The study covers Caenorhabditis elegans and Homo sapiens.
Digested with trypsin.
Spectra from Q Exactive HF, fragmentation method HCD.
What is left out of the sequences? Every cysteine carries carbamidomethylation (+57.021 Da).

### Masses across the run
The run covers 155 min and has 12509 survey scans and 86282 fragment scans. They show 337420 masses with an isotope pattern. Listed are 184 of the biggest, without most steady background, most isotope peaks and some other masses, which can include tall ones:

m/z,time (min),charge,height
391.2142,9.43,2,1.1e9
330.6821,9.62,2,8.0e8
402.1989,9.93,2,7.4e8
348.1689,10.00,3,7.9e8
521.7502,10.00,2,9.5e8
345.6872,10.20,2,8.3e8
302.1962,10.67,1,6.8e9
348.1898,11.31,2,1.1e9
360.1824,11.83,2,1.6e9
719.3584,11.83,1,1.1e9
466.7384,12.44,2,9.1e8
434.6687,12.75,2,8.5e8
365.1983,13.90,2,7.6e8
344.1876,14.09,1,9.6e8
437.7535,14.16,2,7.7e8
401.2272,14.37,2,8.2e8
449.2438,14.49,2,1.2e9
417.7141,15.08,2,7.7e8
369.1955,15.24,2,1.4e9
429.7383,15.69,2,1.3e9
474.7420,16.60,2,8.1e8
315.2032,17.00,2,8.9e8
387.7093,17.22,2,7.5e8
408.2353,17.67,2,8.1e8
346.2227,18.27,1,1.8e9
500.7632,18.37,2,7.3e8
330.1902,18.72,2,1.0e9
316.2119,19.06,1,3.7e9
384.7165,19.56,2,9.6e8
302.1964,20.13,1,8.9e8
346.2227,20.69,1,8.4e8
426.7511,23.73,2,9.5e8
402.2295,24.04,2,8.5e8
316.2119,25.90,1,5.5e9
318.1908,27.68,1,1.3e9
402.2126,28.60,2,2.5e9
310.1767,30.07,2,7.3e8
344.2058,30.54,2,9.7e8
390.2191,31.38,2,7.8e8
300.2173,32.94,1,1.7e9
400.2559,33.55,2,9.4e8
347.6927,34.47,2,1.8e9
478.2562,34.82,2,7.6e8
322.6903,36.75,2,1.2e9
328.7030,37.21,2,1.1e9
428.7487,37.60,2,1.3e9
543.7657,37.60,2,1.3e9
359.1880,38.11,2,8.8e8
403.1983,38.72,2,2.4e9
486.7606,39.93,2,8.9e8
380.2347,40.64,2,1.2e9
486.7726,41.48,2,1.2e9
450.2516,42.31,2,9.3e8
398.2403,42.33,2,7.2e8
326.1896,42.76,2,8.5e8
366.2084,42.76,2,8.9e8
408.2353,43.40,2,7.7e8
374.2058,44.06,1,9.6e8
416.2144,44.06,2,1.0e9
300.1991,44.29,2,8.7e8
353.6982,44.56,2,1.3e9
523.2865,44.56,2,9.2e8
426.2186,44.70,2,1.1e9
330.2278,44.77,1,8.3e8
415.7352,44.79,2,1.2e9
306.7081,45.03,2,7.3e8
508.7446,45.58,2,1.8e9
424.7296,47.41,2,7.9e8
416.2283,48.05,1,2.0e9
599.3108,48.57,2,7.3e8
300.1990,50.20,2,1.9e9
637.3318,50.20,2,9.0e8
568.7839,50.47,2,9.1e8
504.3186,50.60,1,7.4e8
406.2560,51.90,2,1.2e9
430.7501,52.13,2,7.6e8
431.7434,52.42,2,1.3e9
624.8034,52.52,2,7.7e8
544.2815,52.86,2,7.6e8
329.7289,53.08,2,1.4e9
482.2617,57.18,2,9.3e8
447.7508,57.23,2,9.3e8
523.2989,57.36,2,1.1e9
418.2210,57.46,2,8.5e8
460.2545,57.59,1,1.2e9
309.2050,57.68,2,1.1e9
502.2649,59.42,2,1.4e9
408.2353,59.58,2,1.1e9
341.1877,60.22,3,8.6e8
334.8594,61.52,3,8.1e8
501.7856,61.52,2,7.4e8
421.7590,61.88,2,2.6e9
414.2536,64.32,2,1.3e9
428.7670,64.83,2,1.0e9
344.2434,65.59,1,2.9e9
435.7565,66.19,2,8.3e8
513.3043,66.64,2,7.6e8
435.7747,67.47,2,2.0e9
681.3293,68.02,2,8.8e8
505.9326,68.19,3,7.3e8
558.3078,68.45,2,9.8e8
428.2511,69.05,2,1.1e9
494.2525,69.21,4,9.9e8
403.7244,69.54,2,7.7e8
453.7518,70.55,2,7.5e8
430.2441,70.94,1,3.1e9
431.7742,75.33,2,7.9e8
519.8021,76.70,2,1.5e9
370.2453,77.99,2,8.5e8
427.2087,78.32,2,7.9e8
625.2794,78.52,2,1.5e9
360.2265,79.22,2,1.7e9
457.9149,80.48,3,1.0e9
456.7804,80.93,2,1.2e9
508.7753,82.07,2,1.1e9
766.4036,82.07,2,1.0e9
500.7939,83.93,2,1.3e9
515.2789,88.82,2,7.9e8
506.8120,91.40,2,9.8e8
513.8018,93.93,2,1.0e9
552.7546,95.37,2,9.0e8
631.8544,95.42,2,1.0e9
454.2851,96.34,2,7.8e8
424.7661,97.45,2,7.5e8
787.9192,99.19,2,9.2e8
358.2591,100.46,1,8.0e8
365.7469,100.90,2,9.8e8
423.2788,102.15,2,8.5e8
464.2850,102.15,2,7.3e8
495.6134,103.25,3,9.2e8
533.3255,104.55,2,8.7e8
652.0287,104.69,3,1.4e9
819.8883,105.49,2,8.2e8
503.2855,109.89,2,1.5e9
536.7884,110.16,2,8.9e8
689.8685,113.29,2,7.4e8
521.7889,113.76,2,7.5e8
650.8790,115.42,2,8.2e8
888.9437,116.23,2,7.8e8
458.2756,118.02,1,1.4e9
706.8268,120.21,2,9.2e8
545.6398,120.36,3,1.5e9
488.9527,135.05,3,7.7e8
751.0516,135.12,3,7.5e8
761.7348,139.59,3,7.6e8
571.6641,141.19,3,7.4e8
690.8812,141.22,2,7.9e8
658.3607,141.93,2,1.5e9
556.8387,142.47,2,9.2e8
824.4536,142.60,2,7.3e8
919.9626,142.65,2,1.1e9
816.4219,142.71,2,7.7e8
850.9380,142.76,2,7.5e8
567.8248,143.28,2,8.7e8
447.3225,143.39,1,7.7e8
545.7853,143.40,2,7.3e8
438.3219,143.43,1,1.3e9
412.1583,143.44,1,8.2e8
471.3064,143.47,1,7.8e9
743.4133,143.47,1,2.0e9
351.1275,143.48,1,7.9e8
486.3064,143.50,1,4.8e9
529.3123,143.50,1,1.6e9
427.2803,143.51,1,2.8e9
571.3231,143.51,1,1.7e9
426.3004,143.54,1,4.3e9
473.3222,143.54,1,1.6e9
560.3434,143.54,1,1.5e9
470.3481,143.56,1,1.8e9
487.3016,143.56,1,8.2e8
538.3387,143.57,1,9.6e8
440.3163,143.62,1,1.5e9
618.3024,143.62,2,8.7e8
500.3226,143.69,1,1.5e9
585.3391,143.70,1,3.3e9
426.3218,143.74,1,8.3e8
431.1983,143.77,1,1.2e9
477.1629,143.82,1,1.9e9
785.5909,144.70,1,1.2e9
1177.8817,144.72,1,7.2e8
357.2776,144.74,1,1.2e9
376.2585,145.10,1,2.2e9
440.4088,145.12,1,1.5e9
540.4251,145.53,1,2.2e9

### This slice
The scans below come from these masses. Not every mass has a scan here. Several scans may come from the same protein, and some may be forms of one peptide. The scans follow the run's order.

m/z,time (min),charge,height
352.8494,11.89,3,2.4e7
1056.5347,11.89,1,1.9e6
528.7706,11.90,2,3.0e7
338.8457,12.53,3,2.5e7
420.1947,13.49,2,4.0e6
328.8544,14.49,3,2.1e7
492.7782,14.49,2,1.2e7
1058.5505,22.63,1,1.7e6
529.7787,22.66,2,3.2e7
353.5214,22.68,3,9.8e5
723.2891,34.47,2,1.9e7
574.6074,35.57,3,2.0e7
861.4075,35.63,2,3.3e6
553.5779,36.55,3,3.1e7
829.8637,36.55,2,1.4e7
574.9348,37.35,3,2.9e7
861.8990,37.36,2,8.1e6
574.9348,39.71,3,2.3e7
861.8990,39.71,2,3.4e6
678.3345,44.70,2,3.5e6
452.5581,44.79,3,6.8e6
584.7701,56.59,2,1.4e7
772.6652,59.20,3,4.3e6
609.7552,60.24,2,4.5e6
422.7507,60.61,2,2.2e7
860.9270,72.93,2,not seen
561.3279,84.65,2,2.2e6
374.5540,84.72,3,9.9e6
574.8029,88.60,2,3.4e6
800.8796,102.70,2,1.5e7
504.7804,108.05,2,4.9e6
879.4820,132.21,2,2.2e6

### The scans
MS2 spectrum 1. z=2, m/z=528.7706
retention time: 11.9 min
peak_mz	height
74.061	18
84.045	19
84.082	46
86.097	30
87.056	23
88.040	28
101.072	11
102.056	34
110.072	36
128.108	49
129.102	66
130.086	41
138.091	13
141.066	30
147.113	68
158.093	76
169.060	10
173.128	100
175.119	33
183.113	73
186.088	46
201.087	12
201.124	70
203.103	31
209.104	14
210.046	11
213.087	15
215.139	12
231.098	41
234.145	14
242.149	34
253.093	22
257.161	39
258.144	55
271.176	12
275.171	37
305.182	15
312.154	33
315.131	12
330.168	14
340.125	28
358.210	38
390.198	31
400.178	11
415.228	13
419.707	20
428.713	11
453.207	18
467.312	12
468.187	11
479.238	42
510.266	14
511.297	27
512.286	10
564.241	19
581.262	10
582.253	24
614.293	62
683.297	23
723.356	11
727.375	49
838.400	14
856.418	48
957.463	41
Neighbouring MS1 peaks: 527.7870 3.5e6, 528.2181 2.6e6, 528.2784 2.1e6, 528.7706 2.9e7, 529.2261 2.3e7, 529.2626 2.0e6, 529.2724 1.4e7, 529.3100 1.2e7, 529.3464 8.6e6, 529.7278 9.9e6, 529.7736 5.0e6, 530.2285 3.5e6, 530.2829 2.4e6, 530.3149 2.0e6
Peak assignments:
immonium T	74.061
immonium E-H2O	84.045
immonium K-NH3	84.082
immonium L/I	86.097
immonium D	88.040
immonium Q	101.072
immonium E	102.056
immonium H	110.072
y1-H2O	129.102
y1-NH3	130.086
y1	147.113
a2	173.128
b2-H2O	183.113
b2	201.124
int TE-CO	203.103
int TE-H2O	213.087
int TE	231.098
int HD	253.093
y2-H2O	257.161
y2-NH3	258.144
y2	275.171
b3-H2O	312.154
b3	330.168
int SHD	340.125
y3	390.198
y7-H2O 2+	419.707
y7 2+	428.713
int LSHD	453.207
int SHDQ	468.187
y8 2+	479.238
y5	614.293
y6	727.375
y7-H2O	838.400
y7	856.418
y8	957.463
First choice: VTELSHDQK [0.99]
From: 2-oxoglutarate dehydrogenase, mitochondrial (ogdh-1, O61199)

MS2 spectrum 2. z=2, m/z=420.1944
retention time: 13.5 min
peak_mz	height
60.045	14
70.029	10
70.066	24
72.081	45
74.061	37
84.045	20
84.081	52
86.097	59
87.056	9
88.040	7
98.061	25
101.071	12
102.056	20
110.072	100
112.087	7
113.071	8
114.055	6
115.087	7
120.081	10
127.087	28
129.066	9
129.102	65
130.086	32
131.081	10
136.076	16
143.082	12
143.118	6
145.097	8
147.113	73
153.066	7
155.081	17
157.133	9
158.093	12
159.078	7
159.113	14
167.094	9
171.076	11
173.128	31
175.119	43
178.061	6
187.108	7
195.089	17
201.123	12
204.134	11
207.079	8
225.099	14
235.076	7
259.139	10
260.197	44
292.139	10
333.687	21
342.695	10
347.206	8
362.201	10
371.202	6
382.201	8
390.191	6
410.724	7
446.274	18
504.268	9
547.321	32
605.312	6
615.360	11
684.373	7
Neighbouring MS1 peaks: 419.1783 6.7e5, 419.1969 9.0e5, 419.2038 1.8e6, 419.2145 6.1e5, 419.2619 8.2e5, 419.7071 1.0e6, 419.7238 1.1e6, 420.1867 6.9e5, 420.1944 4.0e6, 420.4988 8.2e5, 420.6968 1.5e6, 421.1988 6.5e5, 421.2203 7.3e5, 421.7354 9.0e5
Peak assignments:
immonium S	60.045
immonium T	74.061
immonium E-H2O	84.045
immonium K-NH3	84.081
immonium L/I	86.097
immonium D	88.040
immonium E	102.056
y1-H2O	129.102
y1-NH3	130.086
y1	147.113
b2-CH4SO	171.076
a2	207.079
b2	235.076
y2	260.197
y4	504.268
y5	605.312
First choice: M[Oxidation]STEDLK [0.65]
From: 26S protease regulatory subunit 6A (rpt-5, O76371), if the peptide is right

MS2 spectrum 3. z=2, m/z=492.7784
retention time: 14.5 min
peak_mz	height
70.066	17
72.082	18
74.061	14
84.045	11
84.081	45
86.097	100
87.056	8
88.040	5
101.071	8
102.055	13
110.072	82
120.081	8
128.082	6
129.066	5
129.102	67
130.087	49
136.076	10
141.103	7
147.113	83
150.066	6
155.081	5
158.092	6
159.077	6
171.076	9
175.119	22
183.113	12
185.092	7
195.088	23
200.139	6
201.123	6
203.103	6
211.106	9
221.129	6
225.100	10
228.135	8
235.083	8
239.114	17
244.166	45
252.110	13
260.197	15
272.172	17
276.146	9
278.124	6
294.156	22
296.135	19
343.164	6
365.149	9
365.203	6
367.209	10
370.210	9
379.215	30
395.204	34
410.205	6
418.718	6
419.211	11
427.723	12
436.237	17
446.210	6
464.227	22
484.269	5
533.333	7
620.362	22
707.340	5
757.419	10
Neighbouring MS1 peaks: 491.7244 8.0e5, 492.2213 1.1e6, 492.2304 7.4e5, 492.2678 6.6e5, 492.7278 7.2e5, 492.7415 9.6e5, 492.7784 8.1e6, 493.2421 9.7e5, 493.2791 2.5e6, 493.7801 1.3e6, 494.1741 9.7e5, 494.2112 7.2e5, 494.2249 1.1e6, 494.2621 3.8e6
Peak assignments:
immonium T	74.061
immonium K-NH3	84.081
immonium L/I	86.097
immonium N	87.056
immonium H	110.072
y1-H2O	129.102
y1-NH3	130.087
y1	147.113
int SA	159.077
int TT-H2O	185.092
a2	200.139
int TT	203.103
b2-NH3	211.106
int HS	225.100
b2	228.135
int NH	252.110
y2	260.197
int HSA-H2O	278.124
int HSA	296.135
y7-H2O 2+	370.210
y7 2+	379.215
y8-NH3 2+	427.723
y8 2+	436.237
precursor-NH3 2+	484.269
y5	533.333
y6	620.362
y7	757.419
First choice: INHSATTLK [0.99]
From: 26S protease regulatory subunit 6A (rpt-5, O76371)

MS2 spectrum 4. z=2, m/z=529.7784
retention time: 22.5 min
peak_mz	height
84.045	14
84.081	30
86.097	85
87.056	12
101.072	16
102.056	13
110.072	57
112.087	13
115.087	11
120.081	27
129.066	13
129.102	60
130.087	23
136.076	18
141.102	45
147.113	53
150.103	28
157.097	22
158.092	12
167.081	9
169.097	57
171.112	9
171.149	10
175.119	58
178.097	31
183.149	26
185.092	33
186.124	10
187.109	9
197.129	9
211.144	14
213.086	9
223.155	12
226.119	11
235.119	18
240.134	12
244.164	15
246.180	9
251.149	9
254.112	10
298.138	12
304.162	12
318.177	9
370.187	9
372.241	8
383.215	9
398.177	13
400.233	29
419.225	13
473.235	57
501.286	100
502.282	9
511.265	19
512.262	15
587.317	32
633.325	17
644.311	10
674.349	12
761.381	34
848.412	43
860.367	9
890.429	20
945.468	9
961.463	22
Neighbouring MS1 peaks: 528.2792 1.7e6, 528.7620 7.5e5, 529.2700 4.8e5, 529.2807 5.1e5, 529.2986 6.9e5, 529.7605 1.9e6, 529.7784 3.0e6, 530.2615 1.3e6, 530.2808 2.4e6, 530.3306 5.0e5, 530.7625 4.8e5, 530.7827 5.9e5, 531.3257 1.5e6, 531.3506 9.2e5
Peak assignments:
immonium K-NH3	84.081
immonium L/I	86.097
immonium N	87.056
y1-H2O	129.102
y1-NH3	130.087
y1	147.113
a2	183.149
b2	211.144
y3	318.177
y4	419.225
y10 2+	473.235
y6	587.317
y7	674.349
y8	761.381
y9	848.412
y10	945.468
First choice: LPSSSPATGNK [0.99]
From: 2-oxoglutarate dehydrogenase, mitochondrial (ogdh-1, O61199)

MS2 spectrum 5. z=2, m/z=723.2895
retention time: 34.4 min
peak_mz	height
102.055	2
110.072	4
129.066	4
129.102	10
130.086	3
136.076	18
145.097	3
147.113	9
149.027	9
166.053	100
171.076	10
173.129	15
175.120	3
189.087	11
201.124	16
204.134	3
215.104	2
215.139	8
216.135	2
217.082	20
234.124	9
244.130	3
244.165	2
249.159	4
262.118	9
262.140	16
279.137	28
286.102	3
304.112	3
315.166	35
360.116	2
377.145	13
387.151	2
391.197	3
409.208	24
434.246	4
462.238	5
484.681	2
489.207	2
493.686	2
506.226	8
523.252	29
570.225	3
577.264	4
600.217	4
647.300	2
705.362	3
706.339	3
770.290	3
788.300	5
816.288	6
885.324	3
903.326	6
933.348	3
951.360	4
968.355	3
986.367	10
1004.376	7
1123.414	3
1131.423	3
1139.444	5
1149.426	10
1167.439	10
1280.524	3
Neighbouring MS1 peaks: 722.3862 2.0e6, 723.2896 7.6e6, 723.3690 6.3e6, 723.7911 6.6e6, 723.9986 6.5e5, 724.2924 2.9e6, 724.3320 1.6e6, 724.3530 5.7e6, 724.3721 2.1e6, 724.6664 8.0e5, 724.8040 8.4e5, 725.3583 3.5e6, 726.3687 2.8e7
Peak assignments:
y1-CH4SO	102.055
immonium H	110.072
immonium Y	136.076
y1	166.053
a2	189.087
y2-CH4SO	215.139
b2	217.082
y2	279.137
b3-H2O	286.102
b3	304.112
b4-H2O	387.151
int HSTY	489.207
b9-H2O 2+	493.686
a7	788.300
b7	816.288
b8-H2O	885.324
b8	903.326
b9-H2O	986.367
b9	1004.376
a10	1139.444
b10-H2O	1149.426
b10	1167.439
b11	1280.524
First choice: TDSTCNHSTYIM[Oxidation] [0.99]
From: UPF0375 protein ule-4 (ule-4, O62053)

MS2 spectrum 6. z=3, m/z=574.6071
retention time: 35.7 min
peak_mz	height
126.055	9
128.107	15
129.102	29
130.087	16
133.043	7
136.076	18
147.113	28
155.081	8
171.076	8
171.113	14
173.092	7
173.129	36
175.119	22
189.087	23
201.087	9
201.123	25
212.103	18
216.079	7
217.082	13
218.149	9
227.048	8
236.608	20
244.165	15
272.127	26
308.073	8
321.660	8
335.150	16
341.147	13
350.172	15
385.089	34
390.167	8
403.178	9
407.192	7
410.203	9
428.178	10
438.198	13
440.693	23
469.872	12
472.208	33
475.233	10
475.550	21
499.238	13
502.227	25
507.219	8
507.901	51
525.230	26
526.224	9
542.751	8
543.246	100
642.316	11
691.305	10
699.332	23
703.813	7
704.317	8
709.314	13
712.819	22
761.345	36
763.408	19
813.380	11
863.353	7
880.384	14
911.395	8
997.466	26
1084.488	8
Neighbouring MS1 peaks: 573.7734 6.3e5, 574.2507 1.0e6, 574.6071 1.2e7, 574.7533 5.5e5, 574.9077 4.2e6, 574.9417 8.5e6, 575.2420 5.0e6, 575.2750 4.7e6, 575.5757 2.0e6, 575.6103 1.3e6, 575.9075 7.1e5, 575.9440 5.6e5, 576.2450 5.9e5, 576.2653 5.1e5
Peak assignments:
immonium C(cam)	133.043
int VA	171.113
a2	173.129
y1	175.119
int ES-CO	189.087
b2	201.123
int PN	212.103
int ES	217.082
y3 2+	236.608
y4 2+	272.127
y5 2+	321.660
y2	335.150
int PNE	341.147
y6 2+	350.172
y7 2+	407.192
int TPPN	410.203
int PNES	428.178
int PPNE	438.198
y3	472.208
y13 3+	475.550
y9 2+	499.238
y14 3+	507.901
int PPNES	525.230
y4-NH3	526.224
y10 2+	542.751
y4	543.246
y5	642.316
y6	699.332
y13-H2O 2+	703.813
y13-NH3 2+	704.317
y13 2+	712.819
y14 2+	761.345
y7	813.380
y9	997.466
y10	1084.488
First choice: VTPPNESPSNGVAHCR [0.99]
From: UPF0375 protein ule-4 (ule-4, O62053)

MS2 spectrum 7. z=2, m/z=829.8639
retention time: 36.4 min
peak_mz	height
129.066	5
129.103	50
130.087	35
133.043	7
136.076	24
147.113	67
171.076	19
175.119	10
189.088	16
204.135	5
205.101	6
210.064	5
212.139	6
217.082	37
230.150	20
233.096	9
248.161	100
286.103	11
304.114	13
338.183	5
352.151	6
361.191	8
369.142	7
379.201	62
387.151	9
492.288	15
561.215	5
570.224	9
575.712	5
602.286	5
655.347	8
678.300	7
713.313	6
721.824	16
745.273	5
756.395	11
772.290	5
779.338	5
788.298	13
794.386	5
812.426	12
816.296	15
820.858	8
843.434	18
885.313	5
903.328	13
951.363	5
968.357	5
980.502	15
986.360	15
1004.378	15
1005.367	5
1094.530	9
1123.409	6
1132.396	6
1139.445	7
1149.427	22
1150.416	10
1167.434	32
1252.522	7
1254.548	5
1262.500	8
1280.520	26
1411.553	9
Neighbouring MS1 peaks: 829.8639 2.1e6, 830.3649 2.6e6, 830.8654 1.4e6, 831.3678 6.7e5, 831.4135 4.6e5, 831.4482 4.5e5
Compared with scan 5, the neutral mass is about 213.15 Da heavier. Recurring here: scan 5's b2, b3, b7, b8, b9, b10 and b11. Shifted by that mass: that scan's y1 to 379.201 (y3 here), y2 to 492.288 (y4 here).
Peak assignments:
y1-H2O	129.103
y1-NH3	130.087
immonium C(cam)	133.043
immonium Y	136.076
y1	147.113
a2	189.088
int MT-CO	205.101
b2	217.082
y2-H2O	230.150
int MT	233.096
y2	248.161
b3-H2O	286.103
b3	304.114
int STY	352.151
y3-H2O	361.191
y3	379.201
b4-H2O	387.151
y4	492.288
b10-NH3 2+	575.712
y5	655.347
y11 2+	678.300
y12-NH3 2+	713.313
y12 2+	721.824
y6	756.395
y13 2+	779.338
a7	788.298
b7	816.296
precursor-H2O 2+	820.858
y7	843.434
b8-H2O	885.313
b8	903.328
b9-H2O	986.360
b9	1004.378
y9	1094.530
a10	1139.445
b10-H2O	1149.427
b10-NH3	1150.416
b10	1167.434
a11	1252.522
y10	1254.548
b11-H2O	1262.500
b11	1280.520
b12	1411.553
First choice: TDSTCNHSTYIMTK [0.99]
From: UPF0375 protein ule-4 (ule-4, O62053)

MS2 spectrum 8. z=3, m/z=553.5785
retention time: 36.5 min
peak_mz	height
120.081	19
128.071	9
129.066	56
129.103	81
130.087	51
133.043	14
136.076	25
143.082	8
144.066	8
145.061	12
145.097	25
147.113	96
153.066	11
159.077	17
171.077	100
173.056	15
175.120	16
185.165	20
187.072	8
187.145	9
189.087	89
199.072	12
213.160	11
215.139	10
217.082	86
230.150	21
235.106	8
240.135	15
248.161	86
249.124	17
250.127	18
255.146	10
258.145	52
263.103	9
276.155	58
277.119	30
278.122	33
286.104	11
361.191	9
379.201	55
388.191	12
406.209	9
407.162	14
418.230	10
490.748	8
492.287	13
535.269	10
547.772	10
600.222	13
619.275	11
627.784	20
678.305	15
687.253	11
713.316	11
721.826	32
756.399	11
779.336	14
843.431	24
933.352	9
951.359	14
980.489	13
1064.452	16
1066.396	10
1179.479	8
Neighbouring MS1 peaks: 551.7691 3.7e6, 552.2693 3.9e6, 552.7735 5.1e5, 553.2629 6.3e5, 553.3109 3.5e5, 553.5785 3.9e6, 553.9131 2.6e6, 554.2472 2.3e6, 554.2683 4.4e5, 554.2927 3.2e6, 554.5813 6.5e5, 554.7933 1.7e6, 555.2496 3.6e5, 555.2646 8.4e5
Same neutral mass as scan 7, at another charge and at about the same time. Shared peaks include that scan's y2, y3, y4, y6, y7, y11 2+, y12 2+ and y13 2+.
Peak assignments:
y1-H2O	129.103
y1-NH3	130.087
immonium C(cam)	133.043
immonium Y	136.076
y1	147.113
a2	189.087
b2-H2O	199.072
b2	217.082
y2-H2O	230.150
y2	248.161
b3-H2O	286.104
y3-H2O	361.191
y3	379.201
y8 2+	490.748
y4	492.287
y9 2+	547.772
y10-NH3 2+	619.275
y10 2+	627.784
y11 2+	678.305
y12-NH3 2+	713.316
y12 2+	721.826
y6	756.399
y13 2+	779.336
y7	843.431
y8	980.489
First choice: TDSTCNHSTYIMTK [0.99]
From: UPF0375 protein ule-4 (ule-4, O62053)

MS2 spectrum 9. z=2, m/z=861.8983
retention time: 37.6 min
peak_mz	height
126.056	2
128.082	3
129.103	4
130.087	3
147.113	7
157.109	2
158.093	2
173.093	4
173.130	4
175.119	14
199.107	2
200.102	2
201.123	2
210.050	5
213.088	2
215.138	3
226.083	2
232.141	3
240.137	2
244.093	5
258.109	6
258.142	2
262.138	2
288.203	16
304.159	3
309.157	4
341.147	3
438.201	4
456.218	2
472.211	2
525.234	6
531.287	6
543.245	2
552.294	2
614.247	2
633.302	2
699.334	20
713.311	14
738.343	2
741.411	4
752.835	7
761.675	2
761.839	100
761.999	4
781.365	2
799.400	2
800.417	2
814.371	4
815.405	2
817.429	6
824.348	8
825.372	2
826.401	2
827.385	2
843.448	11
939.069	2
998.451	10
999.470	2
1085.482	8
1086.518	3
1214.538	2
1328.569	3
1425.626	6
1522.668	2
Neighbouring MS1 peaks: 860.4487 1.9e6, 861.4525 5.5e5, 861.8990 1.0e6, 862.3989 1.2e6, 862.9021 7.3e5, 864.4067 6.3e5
Compared with scan 6, the neutral mass is about 0.98 Da heavier. Shared peaks include scan 6's b2, y1, y3, y4 and y6. Moved by the same mass, divided by the ion's charge: that scan's y7 to 814.371, y9 to 998.451, y10 to 1085.482, y13 2+ to 713.311, y14 2+ to 761.839.
Peak assignments:
y1-H2O	157.109
y1-NH3	158.093
a2	173.130
y1	175.119
int TP	199.107
b2	201.123
int NE-H2O	226.083
int NE	244.093
int PPN	309.157
int PNE	341.147
int PPNE	438.201
y3	472.211
y4-H2O	525.234
y4	543.245
y6	699.334
y13 2+	713.311
y14-H2O 2+	752.835
y14 2+	761.839
y7	814.371
y9	998.451
y10	1085.482
y11	1214.538
y12	1328.569
y13	1425.626
y14	1522.668
First choice: VTPPNESPSN[Deamidated]GVAHCR [0.99]
From: UPF0375 protein ule-4 (ule-4, O62053)

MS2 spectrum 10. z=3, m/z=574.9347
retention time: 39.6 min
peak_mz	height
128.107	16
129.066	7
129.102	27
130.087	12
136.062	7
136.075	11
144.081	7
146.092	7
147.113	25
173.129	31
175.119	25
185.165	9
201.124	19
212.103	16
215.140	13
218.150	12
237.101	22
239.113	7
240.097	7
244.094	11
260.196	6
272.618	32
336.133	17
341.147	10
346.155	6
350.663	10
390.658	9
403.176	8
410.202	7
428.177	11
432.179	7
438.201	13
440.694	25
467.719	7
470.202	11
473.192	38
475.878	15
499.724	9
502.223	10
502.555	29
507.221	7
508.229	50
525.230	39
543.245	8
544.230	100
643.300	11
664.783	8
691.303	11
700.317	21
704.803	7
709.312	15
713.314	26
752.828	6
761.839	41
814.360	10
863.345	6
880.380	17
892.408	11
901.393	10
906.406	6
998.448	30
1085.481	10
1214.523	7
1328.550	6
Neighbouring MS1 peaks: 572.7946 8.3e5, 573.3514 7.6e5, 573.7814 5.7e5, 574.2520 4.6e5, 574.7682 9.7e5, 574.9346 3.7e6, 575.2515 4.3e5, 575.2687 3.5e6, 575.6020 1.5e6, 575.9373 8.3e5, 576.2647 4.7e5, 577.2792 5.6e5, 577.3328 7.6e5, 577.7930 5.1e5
Peak assignments: nothing assigned
First choice: not identified

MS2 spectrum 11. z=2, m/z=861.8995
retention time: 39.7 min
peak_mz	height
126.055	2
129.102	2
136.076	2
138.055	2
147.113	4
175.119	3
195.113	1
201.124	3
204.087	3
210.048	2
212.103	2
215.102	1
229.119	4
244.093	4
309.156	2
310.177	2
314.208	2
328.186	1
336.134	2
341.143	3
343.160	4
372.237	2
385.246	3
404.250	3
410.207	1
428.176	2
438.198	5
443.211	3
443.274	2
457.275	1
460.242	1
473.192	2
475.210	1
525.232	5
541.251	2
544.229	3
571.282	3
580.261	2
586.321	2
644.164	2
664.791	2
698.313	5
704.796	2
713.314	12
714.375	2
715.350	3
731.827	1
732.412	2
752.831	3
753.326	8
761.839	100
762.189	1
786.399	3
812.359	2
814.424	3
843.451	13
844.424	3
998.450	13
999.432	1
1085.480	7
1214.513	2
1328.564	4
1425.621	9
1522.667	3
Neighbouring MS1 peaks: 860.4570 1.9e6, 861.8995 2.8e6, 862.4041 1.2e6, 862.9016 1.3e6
Same precursor as scan 9, but 2 min later. A modification may sit on another residue here, which would move the fragments between the two sites. Recurring here: that scan's y9, y10, y11, y12, y13, y13 2+, y14 and y14 2+.
Peak assignments:
int PP	195.113
b2	201.124
int PN	212.103
int NE	244.093
int PPN	309.156
y2	336.134
int PNE	341.143
int PNES	428.176
int PPNE	438.198
y3	473.192
int PPNES	525.232
y4	544.229
y12 2+	664.791
y13-NH3 2+	704.796
y13 2+	713.314
y14-H2O 2+	752.831
y14-NH3 2+	753.326
y14 2+	761.839
y15 2+	812.359
y9	998.450
y10	1085.480
y11	1214.513
y12	1328.564
y13	1425.621
y14	1522.667
First choice: VTPPNESPSNGVAHCR[Deamidated] [0.50] / VTPPNESPSN[Deamidated]GVAHCR [0.35]
The site of the modification is ambiguous.
From: UPF0375 protein ule-4 (ule-4, O62053)

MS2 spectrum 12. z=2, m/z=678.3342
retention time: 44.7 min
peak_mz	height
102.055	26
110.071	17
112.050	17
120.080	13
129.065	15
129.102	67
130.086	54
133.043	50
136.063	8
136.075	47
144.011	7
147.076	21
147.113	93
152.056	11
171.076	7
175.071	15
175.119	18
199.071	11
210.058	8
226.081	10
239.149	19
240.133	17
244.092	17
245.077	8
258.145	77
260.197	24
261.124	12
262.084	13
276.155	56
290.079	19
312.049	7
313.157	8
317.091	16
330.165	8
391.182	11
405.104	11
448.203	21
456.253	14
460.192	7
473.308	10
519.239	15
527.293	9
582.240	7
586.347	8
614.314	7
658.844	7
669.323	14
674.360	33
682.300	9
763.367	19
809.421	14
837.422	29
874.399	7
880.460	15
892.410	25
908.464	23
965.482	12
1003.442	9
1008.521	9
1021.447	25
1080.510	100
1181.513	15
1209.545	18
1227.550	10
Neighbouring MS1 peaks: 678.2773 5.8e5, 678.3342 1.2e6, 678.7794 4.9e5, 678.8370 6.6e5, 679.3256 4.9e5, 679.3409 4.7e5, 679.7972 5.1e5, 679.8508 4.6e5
Peak assignments:
immonium E	102.055
immonium F	120.080
int AG	129.065
y1-H2O	129.102
y1-NH3	130.086
immonium Y	136.075
y1	147.113
b2-NH3	239.149
int AGD	244.092
int DE	245.077
y2-H2O	258.145
y2	276.155
y3	391.182
y4	448.203
b4	456.253
y5	519.239
b5	527.293
precursor-H2O 2+	669.323
b6	674.360
y6	682.300
b7	837.422
a8	880.460
b8	908.464
b9	965.482
b10	1080.510
b11	1209.545
First choice: VRAEAFYAGDEK [0.99]
From: 2-oxoglutarate dehydrogenase, mitochondrial (ogdh-1, O61199)

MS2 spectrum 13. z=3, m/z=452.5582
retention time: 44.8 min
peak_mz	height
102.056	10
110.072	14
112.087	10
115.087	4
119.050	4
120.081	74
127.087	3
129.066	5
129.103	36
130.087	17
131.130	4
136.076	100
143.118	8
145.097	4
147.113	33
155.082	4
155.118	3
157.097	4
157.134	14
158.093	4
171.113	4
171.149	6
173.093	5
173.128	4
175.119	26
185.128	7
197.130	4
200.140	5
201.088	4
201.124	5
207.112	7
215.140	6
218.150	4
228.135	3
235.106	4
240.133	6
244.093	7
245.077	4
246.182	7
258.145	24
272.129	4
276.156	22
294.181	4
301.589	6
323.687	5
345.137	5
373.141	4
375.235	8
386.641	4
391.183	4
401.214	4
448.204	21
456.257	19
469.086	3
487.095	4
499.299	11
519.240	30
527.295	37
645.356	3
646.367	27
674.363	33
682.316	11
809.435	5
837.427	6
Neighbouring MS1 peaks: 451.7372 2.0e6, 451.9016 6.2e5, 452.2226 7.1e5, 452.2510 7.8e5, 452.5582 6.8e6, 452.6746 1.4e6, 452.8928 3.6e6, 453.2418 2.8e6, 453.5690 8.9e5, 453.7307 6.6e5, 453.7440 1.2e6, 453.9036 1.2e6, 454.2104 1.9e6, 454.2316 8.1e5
The same neutral mass as scan 12, in a different charge state and at about the same time. The peaks in common include scan 12's b5, b6, b7, y1, y2, y3, y4 and y5.
Peak assignments:
immonium E	102.056
immonium R-NH3	112.087
b2-NH3 2+	120.081
int AG	129.066
y1-H2O	129.103
y1-NH3	130.087
immonium Y	136.076
y1	147.113
int AE-CO	173.093
int AE	201.088
int YA-CO	207.112
int YA	235.106
int AGD	244.093
int DE	245.077
y2-H2O	258.145
y2	276.156
y3	391.183
y4	448.204
b4	456.257
a5	499.299
y5	519.240
b5	527.295
a6	646.367
b6	674.363
a7	809.435
b7	837.427
First choice: VRAEAFYAGDEK [0.99]
From: 2-oxoglutarate dehydrogenase, mitochondrial (ogdh-1, O61199)

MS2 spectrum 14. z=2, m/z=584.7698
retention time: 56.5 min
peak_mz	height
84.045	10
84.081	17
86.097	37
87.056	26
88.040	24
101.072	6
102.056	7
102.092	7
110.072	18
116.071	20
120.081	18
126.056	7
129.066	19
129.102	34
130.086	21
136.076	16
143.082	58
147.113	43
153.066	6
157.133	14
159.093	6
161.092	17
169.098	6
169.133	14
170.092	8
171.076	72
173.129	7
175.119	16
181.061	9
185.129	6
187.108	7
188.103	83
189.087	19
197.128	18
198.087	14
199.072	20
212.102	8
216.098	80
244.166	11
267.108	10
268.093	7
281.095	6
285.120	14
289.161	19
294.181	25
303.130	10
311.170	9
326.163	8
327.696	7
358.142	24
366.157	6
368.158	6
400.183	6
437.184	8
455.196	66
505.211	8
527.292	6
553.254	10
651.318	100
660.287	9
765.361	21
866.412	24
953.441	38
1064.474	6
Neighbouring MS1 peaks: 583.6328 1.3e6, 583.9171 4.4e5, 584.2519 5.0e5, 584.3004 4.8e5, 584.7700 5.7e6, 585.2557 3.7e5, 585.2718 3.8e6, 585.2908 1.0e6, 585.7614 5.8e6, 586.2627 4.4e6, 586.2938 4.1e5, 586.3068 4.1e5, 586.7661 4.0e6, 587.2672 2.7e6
Peak assignments: nothing assigned
First choice: no confident match

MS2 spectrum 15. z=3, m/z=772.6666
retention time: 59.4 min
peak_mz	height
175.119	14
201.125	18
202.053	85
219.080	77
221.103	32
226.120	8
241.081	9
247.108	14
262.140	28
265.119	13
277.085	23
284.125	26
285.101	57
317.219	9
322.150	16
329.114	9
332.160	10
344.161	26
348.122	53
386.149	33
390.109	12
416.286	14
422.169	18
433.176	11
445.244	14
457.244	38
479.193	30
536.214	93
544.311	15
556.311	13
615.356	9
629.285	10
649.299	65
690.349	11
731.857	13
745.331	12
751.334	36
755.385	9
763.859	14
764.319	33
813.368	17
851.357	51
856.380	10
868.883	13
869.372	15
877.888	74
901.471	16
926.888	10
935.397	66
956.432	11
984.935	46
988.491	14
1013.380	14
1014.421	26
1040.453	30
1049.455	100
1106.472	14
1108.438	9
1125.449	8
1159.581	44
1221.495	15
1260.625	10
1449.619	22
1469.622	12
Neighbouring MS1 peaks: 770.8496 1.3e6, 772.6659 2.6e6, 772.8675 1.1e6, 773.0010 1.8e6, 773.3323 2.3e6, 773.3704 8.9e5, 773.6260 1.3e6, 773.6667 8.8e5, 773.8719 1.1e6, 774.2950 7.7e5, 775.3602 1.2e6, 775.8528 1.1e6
Peak assignments:
b2	219.080
y2	262.140
int M[Oxidation]E	277.085
b3-CH4SO	284.125
b3	348.122
int GGCD	390.109
y3	422.169
y4	479.193
y5	536.214
y6	649.299
precursor-CH4SO 3+	751.334
y7	764.319
y14 2+	813.368
y8	851.357
y15-H2O 2+	868.883
y15-NH3 2+	869.372
y15 2+	877.888
y16-NH3 2+	926.888
y16 2+	935.397
y17 2+	984.935
y9	1014.421
y18-H2O 2+	1040.453
y18 2+	1049.455
y10-NH3	1125.449
y13	1469.622
First choice: AM[Oxidation]EVDERPTEQYSDIGGCDK [0.99]
From: 26S protease regulatory subunit 6A (rpt-5, O76371)
Probably mixed in: M[Oxidation]HTPDDTTVDGIVK, 2+, precursor 772.87. Ions: b2 285.101, b3 386.149, y4 416.286, y11 1159.581, y12 1260.625

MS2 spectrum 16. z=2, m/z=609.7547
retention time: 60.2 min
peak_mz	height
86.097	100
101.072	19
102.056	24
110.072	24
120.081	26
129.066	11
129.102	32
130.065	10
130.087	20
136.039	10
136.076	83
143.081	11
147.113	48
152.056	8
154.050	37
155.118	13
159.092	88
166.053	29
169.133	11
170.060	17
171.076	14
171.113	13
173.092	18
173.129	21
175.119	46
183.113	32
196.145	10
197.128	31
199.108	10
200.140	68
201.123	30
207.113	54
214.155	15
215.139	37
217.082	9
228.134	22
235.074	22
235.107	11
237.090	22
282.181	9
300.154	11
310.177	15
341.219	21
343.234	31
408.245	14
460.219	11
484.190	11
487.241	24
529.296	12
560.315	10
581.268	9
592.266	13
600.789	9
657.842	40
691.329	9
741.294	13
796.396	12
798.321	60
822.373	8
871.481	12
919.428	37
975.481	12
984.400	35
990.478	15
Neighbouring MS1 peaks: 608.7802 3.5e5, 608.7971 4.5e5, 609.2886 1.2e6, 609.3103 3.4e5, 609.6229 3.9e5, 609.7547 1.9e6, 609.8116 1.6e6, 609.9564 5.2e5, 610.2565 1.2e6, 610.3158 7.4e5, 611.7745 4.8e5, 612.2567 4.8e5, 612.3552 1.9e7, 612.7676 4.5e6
Peak assignments:
immonium E	102.056
immonium Y	136.076
immonium W	159.092
y1	175.119
a2	207.113
b2	235.107
y7-NH3 2+	484.190
y4	581.268
y5	741.294
y6	798.321
y7	984.400
First choice: AYWGCNYER [0.85]
From: DUF19 domain-containing protein (nspg-14, Q95Y29)

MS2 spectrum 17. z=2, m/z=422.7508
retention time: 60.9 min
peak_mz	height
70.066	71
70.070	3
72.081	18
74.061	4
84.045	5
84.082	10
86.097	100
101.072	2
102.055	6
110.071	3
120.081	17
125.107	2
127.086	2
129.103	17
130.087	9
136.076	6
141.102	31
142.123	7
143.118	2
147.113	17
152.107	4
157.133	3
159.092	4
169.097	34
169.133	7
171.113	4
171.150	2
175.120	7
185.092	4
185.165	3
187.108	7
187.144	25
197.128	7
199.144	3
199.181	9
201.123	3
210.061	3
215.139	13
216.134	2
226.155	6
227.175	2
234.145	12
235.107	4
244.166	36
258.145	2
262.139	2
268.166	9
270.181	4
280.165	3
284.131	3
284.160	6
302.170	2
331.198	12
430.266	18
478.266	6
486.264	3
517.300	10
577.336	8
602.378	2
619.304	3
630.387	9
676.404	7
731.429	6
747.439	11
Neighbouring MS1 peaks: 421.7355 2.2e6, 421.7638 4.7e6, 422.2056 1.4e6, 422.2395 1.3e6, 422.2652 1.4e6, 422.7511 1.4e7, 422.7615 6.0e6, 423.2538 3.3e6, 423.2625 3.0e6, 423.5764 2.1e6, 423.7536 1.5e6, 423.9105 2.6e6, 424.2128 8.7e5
Peak assignments:
immonium P	70.066
immonium V	72.081
immonium K-NH3	84.082
immonium F	120.081
y1-H2O	129.103
y1-NH3	130.087
a2	141.102
int AV-CO	143.118
y1	147.113
b2	169.097
int AV	171.113
int VV-CO	171.150
int SP	185.092
int VV	199.144
y2-H2O	226.155
int FS	235.107
y2	244.166
b3	268.166
int AVV	270.181
y5-H2O 2+	280.165
y3	331.198
y4	478.266
y5	577.336
y6	676.404
y7	747.439
First choice: PAVVFSPK [0.99]
From: 2-oxoglutarate dehydrogenase, mitochondrial (ogdh-1, O61199)

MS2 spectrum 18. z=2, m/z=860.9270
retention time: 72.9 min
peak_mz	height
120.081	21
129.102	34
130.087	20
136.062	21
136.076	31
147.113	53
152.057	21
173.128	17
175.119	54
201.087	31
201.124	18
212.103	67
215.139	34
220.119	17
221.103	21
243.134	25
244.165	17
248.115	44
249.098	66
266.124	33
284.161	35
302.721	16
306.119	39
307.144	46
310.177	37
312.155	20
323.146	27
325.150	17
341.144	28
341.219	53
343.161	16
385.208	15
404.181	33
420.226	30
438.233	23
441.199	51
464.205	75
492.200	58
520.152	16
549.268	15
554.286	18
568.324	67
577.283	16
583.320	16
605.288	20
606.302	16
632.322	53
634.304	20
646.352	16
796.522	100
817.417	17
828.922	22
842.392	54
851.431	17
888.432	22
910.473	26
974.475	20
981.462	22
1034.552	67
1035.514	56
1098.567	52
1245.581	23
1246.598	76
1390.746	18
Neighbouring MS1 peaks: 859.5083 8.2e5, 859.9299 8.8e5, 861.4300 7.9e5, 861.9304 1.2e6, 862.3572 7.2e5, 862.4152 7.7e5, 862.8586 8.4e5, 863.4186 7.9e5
Peak assignments:
y1	175.119
b2	212.103
b3	341.144
y5-CH4SO	568.324
a6	606.302
y5	632.322
b6	634.304
precursor-CH4SO 2+	828.922
y8-CH4SO	910.473
y8	974.475
First choice: NPEVGHILNDPNVM[Oxidation]R [0.90]
From: Ubiquilin (ubql-1, G5EFF7)

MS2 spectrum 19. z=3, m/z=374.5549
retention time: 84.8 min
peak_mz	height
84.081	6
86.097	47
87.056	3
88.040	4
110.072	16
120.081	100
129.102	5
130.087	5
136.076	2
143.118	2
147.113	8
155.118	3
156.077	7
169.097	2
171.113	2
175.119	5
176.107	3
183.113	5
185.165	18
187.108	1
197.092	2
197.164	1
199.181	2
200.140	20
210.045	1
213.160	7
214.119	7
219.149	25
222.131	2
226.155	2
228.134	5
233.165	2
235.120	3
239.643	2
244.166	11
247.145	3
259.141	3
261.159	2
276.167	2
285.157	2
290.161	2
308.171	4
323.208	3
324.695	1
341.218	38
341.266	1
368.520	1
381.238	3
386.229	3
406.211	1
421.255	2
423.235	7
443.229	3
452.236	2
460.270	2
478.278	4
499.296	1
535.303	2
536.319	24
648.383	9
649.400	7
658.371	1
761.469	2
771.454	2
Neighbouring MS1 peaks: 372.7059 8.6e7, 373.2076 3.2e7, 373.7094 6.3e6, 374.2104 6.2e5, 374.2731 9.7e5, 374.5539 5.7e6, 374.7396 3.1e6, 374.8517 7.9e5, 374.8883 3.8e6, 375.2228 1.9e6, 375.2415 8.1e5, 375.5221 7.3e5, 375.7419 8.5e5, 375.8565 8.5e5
Peak assignments:
immonium K-NH3	84.081
immonium L/I	86.097
immonium N	87.056
immonium H	110.072
immonium F	120.081
y1-H2O	129.102
y1-NH3	130.087
y1	147.113
y3 2+	171.113
int NL-CO	200.140
int VN	214.119
a2	219.149
y2-H2O	226.155
int NL	228.134
int HP	235.120
y4 2+	239.643
y2	244.166
b2	247.145
int NLG	285.157
int GIH	308.171
y3-H2O	323.208
y6 2+	324.695
y3	341.218
y7 2+	381.238
int LGIH	421.255
y4-H2O	460.270
y4	478.278
y6	648.383
y7	761.469
First choice: FVNLGIHPPK [0.99]
From: 26S protease regulatory subunit 6A (rpt-5, O76371)

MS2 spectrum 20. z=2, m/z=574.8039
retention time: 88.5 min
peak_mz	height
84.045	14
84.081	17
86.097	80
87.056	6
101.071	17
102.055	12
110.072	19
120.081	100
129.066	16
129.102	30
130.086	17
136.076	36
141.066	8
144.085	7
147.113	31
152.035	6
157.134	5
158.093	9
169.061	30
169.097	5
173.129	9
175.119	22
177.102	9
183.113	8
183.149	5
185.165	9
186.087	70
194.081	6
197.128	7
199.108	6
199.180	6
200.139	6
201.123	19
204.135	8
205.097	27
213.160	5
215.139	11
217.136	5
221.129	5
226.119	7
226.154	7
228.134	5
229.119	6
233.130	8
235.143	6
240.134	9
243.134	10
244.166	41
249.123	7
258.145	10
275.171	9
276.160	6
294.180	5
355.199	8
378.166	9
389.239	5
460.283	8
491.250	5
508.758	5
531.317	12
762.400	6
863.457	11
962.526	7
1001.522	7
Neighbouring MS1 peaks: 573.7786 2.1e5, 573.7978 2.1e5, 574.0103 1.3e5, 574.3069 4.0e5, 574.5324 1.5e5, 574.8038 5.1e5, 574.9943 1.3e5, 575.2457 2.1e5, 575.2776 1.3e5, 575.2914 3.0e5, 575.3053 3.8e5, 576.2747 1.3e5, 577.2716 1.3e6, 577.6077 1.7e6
Peak assignments:
immonium E-H2O	84.045
immonium K-NH3	84.081
immonium L/I	86.097
immonium N	87.056
immonium E	102.055
immonium F	120.081
y1-H2O	129.102
y1-NH3	130.086
y1	147.113
a2	177.102
b2	205.097
y2-H2O	258.145
y2	276.160
y3	389.239
y4	460.283
y5	531.317
y10	1001.522
First choice: FGADNIAAIEK [0.98]
From: UPF0375 protein ule-4 (ule-4, O62053)

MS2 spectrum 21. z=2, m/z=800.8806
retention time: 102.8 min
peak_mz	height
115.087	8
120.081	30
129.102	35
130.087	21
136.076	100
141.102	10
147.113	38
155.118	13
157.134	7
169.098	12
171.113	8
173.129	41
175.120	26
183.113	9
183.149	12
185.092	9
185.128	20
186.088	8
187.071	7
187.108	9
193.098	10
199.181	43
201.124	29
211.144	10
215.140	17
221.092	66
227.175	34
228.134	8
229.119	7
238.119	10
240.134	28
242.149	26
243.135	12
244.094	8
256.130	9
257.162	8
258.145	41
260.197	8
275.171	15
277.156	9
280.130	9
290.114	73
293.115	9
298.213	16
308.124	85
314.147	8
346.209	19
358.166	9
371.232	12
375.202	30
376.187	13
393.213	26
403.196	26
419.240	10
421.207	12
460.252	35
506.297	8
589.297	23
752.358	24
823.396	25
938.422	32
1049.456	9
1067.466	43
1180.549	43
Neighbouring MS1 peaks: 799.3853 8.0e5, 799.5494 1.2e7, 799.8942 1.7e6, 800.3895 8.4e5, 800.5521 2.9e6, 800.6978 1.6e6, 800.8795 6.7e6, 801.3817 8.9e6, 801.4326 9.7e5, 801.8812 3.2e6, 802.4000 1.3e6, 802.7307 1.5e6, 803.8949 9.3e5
Peak assignments:
y1-H2O	129.102
y1-NH3	130.087
immonium Y	136.076
y1	147.113
int SI-CO	173.129
int SI-H2O	183.113
int NA	186.088
int DA	187.071
a2	193.098
int IL-CO	199.181
int SI	201.124
int LE-CO	215.140
b2	221.092
int IL	227.175
int LE	243.135
int EN	244.094
y2-H2O	257.162
y2-NH3	258.145
y2	275.171
a3	280.130
b3-H2O	290.114
int YE	293.115
b3	308.124
int NAQ	314.147
y3	346.209
int GSIL	371.232
a4	393.213
b4-H2O	403.196
b4	421.207
y4	460.252
y5	589.297
y6	752.358
y7	823.396
y8	938.422
y9-H2O	1049.456
y9	1067.466
y10	1180.549
First choice: YGSILEDAYENAQK [0.99]
From: 2-oxoglutarate dehydrogenase, mitochondrial (ogdh-1, O61199)

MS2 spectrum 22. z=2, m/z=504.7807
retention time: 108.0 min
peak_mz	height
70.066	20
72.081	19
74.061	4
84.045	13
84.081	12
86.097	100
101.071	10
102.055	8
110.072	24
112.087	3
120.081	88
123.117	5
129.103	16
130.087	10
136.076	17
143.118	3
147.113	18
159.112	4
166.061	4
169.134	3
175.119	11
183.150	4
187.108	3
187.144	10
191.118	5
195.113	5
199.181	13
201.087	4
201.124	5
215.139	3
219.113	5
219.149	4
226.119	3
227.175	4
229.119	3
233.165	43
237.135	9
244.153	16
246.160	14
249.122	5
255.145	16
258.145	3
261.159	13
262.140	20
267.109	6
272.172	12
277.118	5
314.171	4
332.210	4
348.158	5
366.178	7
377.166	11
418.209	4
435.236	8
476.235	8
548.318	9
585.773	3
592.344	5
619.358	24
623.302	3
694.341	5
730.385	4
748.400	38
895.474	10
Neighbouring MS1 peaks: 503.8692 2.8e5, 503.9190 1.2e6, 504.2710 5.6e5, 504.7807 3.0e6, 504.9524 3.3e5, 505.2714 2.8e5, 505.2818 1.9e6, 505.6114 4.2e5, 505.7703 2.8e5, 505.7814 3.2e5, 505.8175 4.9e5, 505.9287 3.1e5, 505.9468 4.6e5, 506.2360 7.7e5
Peak assignments:
immonium P	70.066
immonium E-H2O	84.045
immonium L/I	86.097
immonium E	102.055
immonium R-NH3	112.087
immonium F	120.081
immonium Y	136.076
y1	175.119
int EA	201.087
a2	233.165
int FE-CO	249.122
y2-NH3	255.145
b2	261.159
y2	272.172
int FE	277.118
int EAL	314.171
int FEA	348.158
y3-NH3	418.209
y3	435.236
y4	548.318
y5	619.358
y6-H2O	730.385
y6	748.400
y7	895.474
First choice: LFEALYPR [0.99]
From: cAMP-dependent protein kinase catalytic subunit (kin-1, P21137)
Probably mixed in: LLVHEVQAFVDDK, 3+, precursor 504.94. Ions: y1 147.113, b2 227.175, y2 262.140, y3 377.166, y4 476.235, b5 592.344, y5 623.302, y6 694.341

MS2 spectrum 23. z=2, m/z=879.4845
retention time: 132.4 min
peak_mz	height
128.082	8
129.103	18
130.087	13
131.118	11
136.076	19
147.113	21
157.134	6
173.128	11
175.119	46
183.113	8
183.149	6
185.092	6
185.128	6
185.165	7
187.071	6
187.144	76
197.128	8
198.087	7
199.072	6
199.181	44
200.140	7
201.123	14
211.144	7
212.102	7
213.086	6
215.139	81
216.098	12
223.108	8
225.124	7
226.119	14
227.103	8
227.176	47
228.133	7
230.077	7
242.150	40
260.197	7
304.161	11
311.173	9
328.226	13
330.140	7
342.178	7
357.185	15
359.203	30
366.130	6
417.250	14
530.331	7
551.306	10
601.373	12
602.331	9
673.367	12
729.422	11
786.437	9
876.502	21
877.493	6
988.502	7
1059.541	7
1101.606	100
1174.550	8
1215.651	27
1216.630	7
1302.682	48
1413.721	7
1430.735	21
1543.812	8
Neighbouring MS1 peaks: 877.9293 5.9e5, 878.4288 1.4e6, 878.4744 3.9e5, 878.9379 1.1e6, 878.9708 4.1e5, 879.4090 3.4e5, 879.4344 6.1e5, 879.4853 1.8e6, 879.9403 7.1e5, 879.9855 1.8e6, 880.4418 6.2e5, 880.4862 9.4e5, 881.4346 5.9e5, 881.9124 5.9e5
Peak assignments:
int AL-CO	157.134
y1	175.119
int AL	185.128
a2	187.144
b2-H2O	197.128
int QS-H2O	198.087
int II-CO	199.181
int NP	212.102
b2	215.139
int QS	216.098
int PQ	226.119
int II	227.176
int IQ	242.150
y2	304.161
b3	328.226
int QSN	330.140
y3	417.250
y4	530.331
y9 2+	551.306
y5	601.373
y6	729.422
y7	876.502
y9	1101.606
y10	1215.651
y11	1302.682
y12-NH3	1413.721
y12	1430.735
y13	1543.812
First choice: TIIQSNPQFQALIER [0.99]
From: Ubiquilin (ubql-1, G5EFF7)

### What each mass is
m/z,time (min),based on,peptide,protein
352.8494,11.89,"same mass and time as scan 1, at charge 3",VTELSHDQK,ogdh-1
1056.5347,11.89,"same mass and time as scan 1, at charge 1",VTELSHDQK,ogdh-1
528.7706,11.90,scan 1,VTELSHDQK,ogdh-1
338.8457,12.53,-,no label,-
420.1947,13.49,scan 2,M[Oxidation]STEDLK (uncertain),"rpt-5, if the peptide is right"
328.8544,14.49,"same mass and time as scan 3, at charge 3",INHSATTLK,rpt-5
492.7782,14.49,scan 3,INHSATTLK,rpt-5
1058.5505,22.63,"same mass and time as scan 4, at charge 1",LPSSSPATGNK,ogdh-1
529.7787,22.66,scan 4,LPSSSPATGNK,ogdh-1
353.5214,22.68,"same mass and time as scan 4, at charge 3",LPSSSPATGNK,ogdh-1
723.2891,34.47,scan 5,TDSTCNHSTYIM[Oxidation],ule-4
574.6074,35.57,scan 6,VTPPNESPSNGVAHCR,ule-4
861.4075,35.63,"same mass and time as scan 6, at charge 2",VTPPNESPSNGVAHCR,ule-4
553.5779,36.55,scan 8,TDSTCNHSTYIMTK,ule-4
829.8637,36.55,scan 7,TDSTCNHSTYIMTK,ule-4
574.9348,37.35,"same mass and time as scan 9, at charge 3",VTPPNESPSN[Deamidated]GVAHCR,ule-4
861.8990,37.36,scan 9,VTPPNESPSN[Deamidated]GVAHCR,ule-4
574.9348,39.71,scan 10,no label,-
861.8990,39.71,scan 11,VTPPNESPSNGVAHCR[Deamidated] (site uncertain),ule-4
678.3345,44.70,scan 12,VRAEAFYAGDEK,ogdh-1
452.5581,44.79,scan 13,VRAEAFYAGDEK,ogdh-1
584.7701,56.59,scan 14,no label,-
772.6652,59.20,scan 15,AM[Oxidation]EVDERPTEQYSDIGGCDK,rpt-5
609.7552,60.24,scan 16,AYWGCNYER,nspg-14
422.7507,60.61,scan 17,PAVVFSPK,ogdh-1
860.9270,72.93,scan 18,NPEVGHILNDPNVM[Oxidation]R,ubql-1
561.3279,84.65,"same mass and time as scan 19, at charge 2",FVNLGIHPPK,rpt-5
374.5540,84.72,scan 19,FVNLGIHPPK,rpt-5
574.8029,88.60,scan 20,FGADNIAAIEK,ule-4
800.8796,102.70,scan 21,YGSILEDAYENAQK,ogdh-1
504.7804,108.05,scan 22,LFEALYPR,kin-1
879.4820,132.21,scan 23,TIIQSNPQFQALIER,ubql-1

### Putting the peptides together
- Scans 1, 4, 12, 13, 17 and 21: 5 peptides of 2-oxoglutarate dehydrogenase, mitochondrial (ogdh-1, O61199). These scans cover residues 248-256, 392-403, 566-579, 855-862 and 992-1002 of its 1029 residues.
- Scans 3, 15 and 19: 3 peptides of 26S protease regulatory subunit 6A (rpt-5, O76371). These scans cover residues 55-63, 165-184 and 203-212 of its 430 residues. Scan 2 may belong here too.
- Scans 5, 6, 7, 8, 9, 11 and 20: 4 peptides of UPF0375 protein ule-4 (ule-4, O62053). These scans cover residues 53-82 and 100-110 of its 111 residues.
- Scans 18 and 23: 2 peptides of Ubiquilin (ubql-1, G5EFF7). These scans cover residues 156-185 of its 502 residues.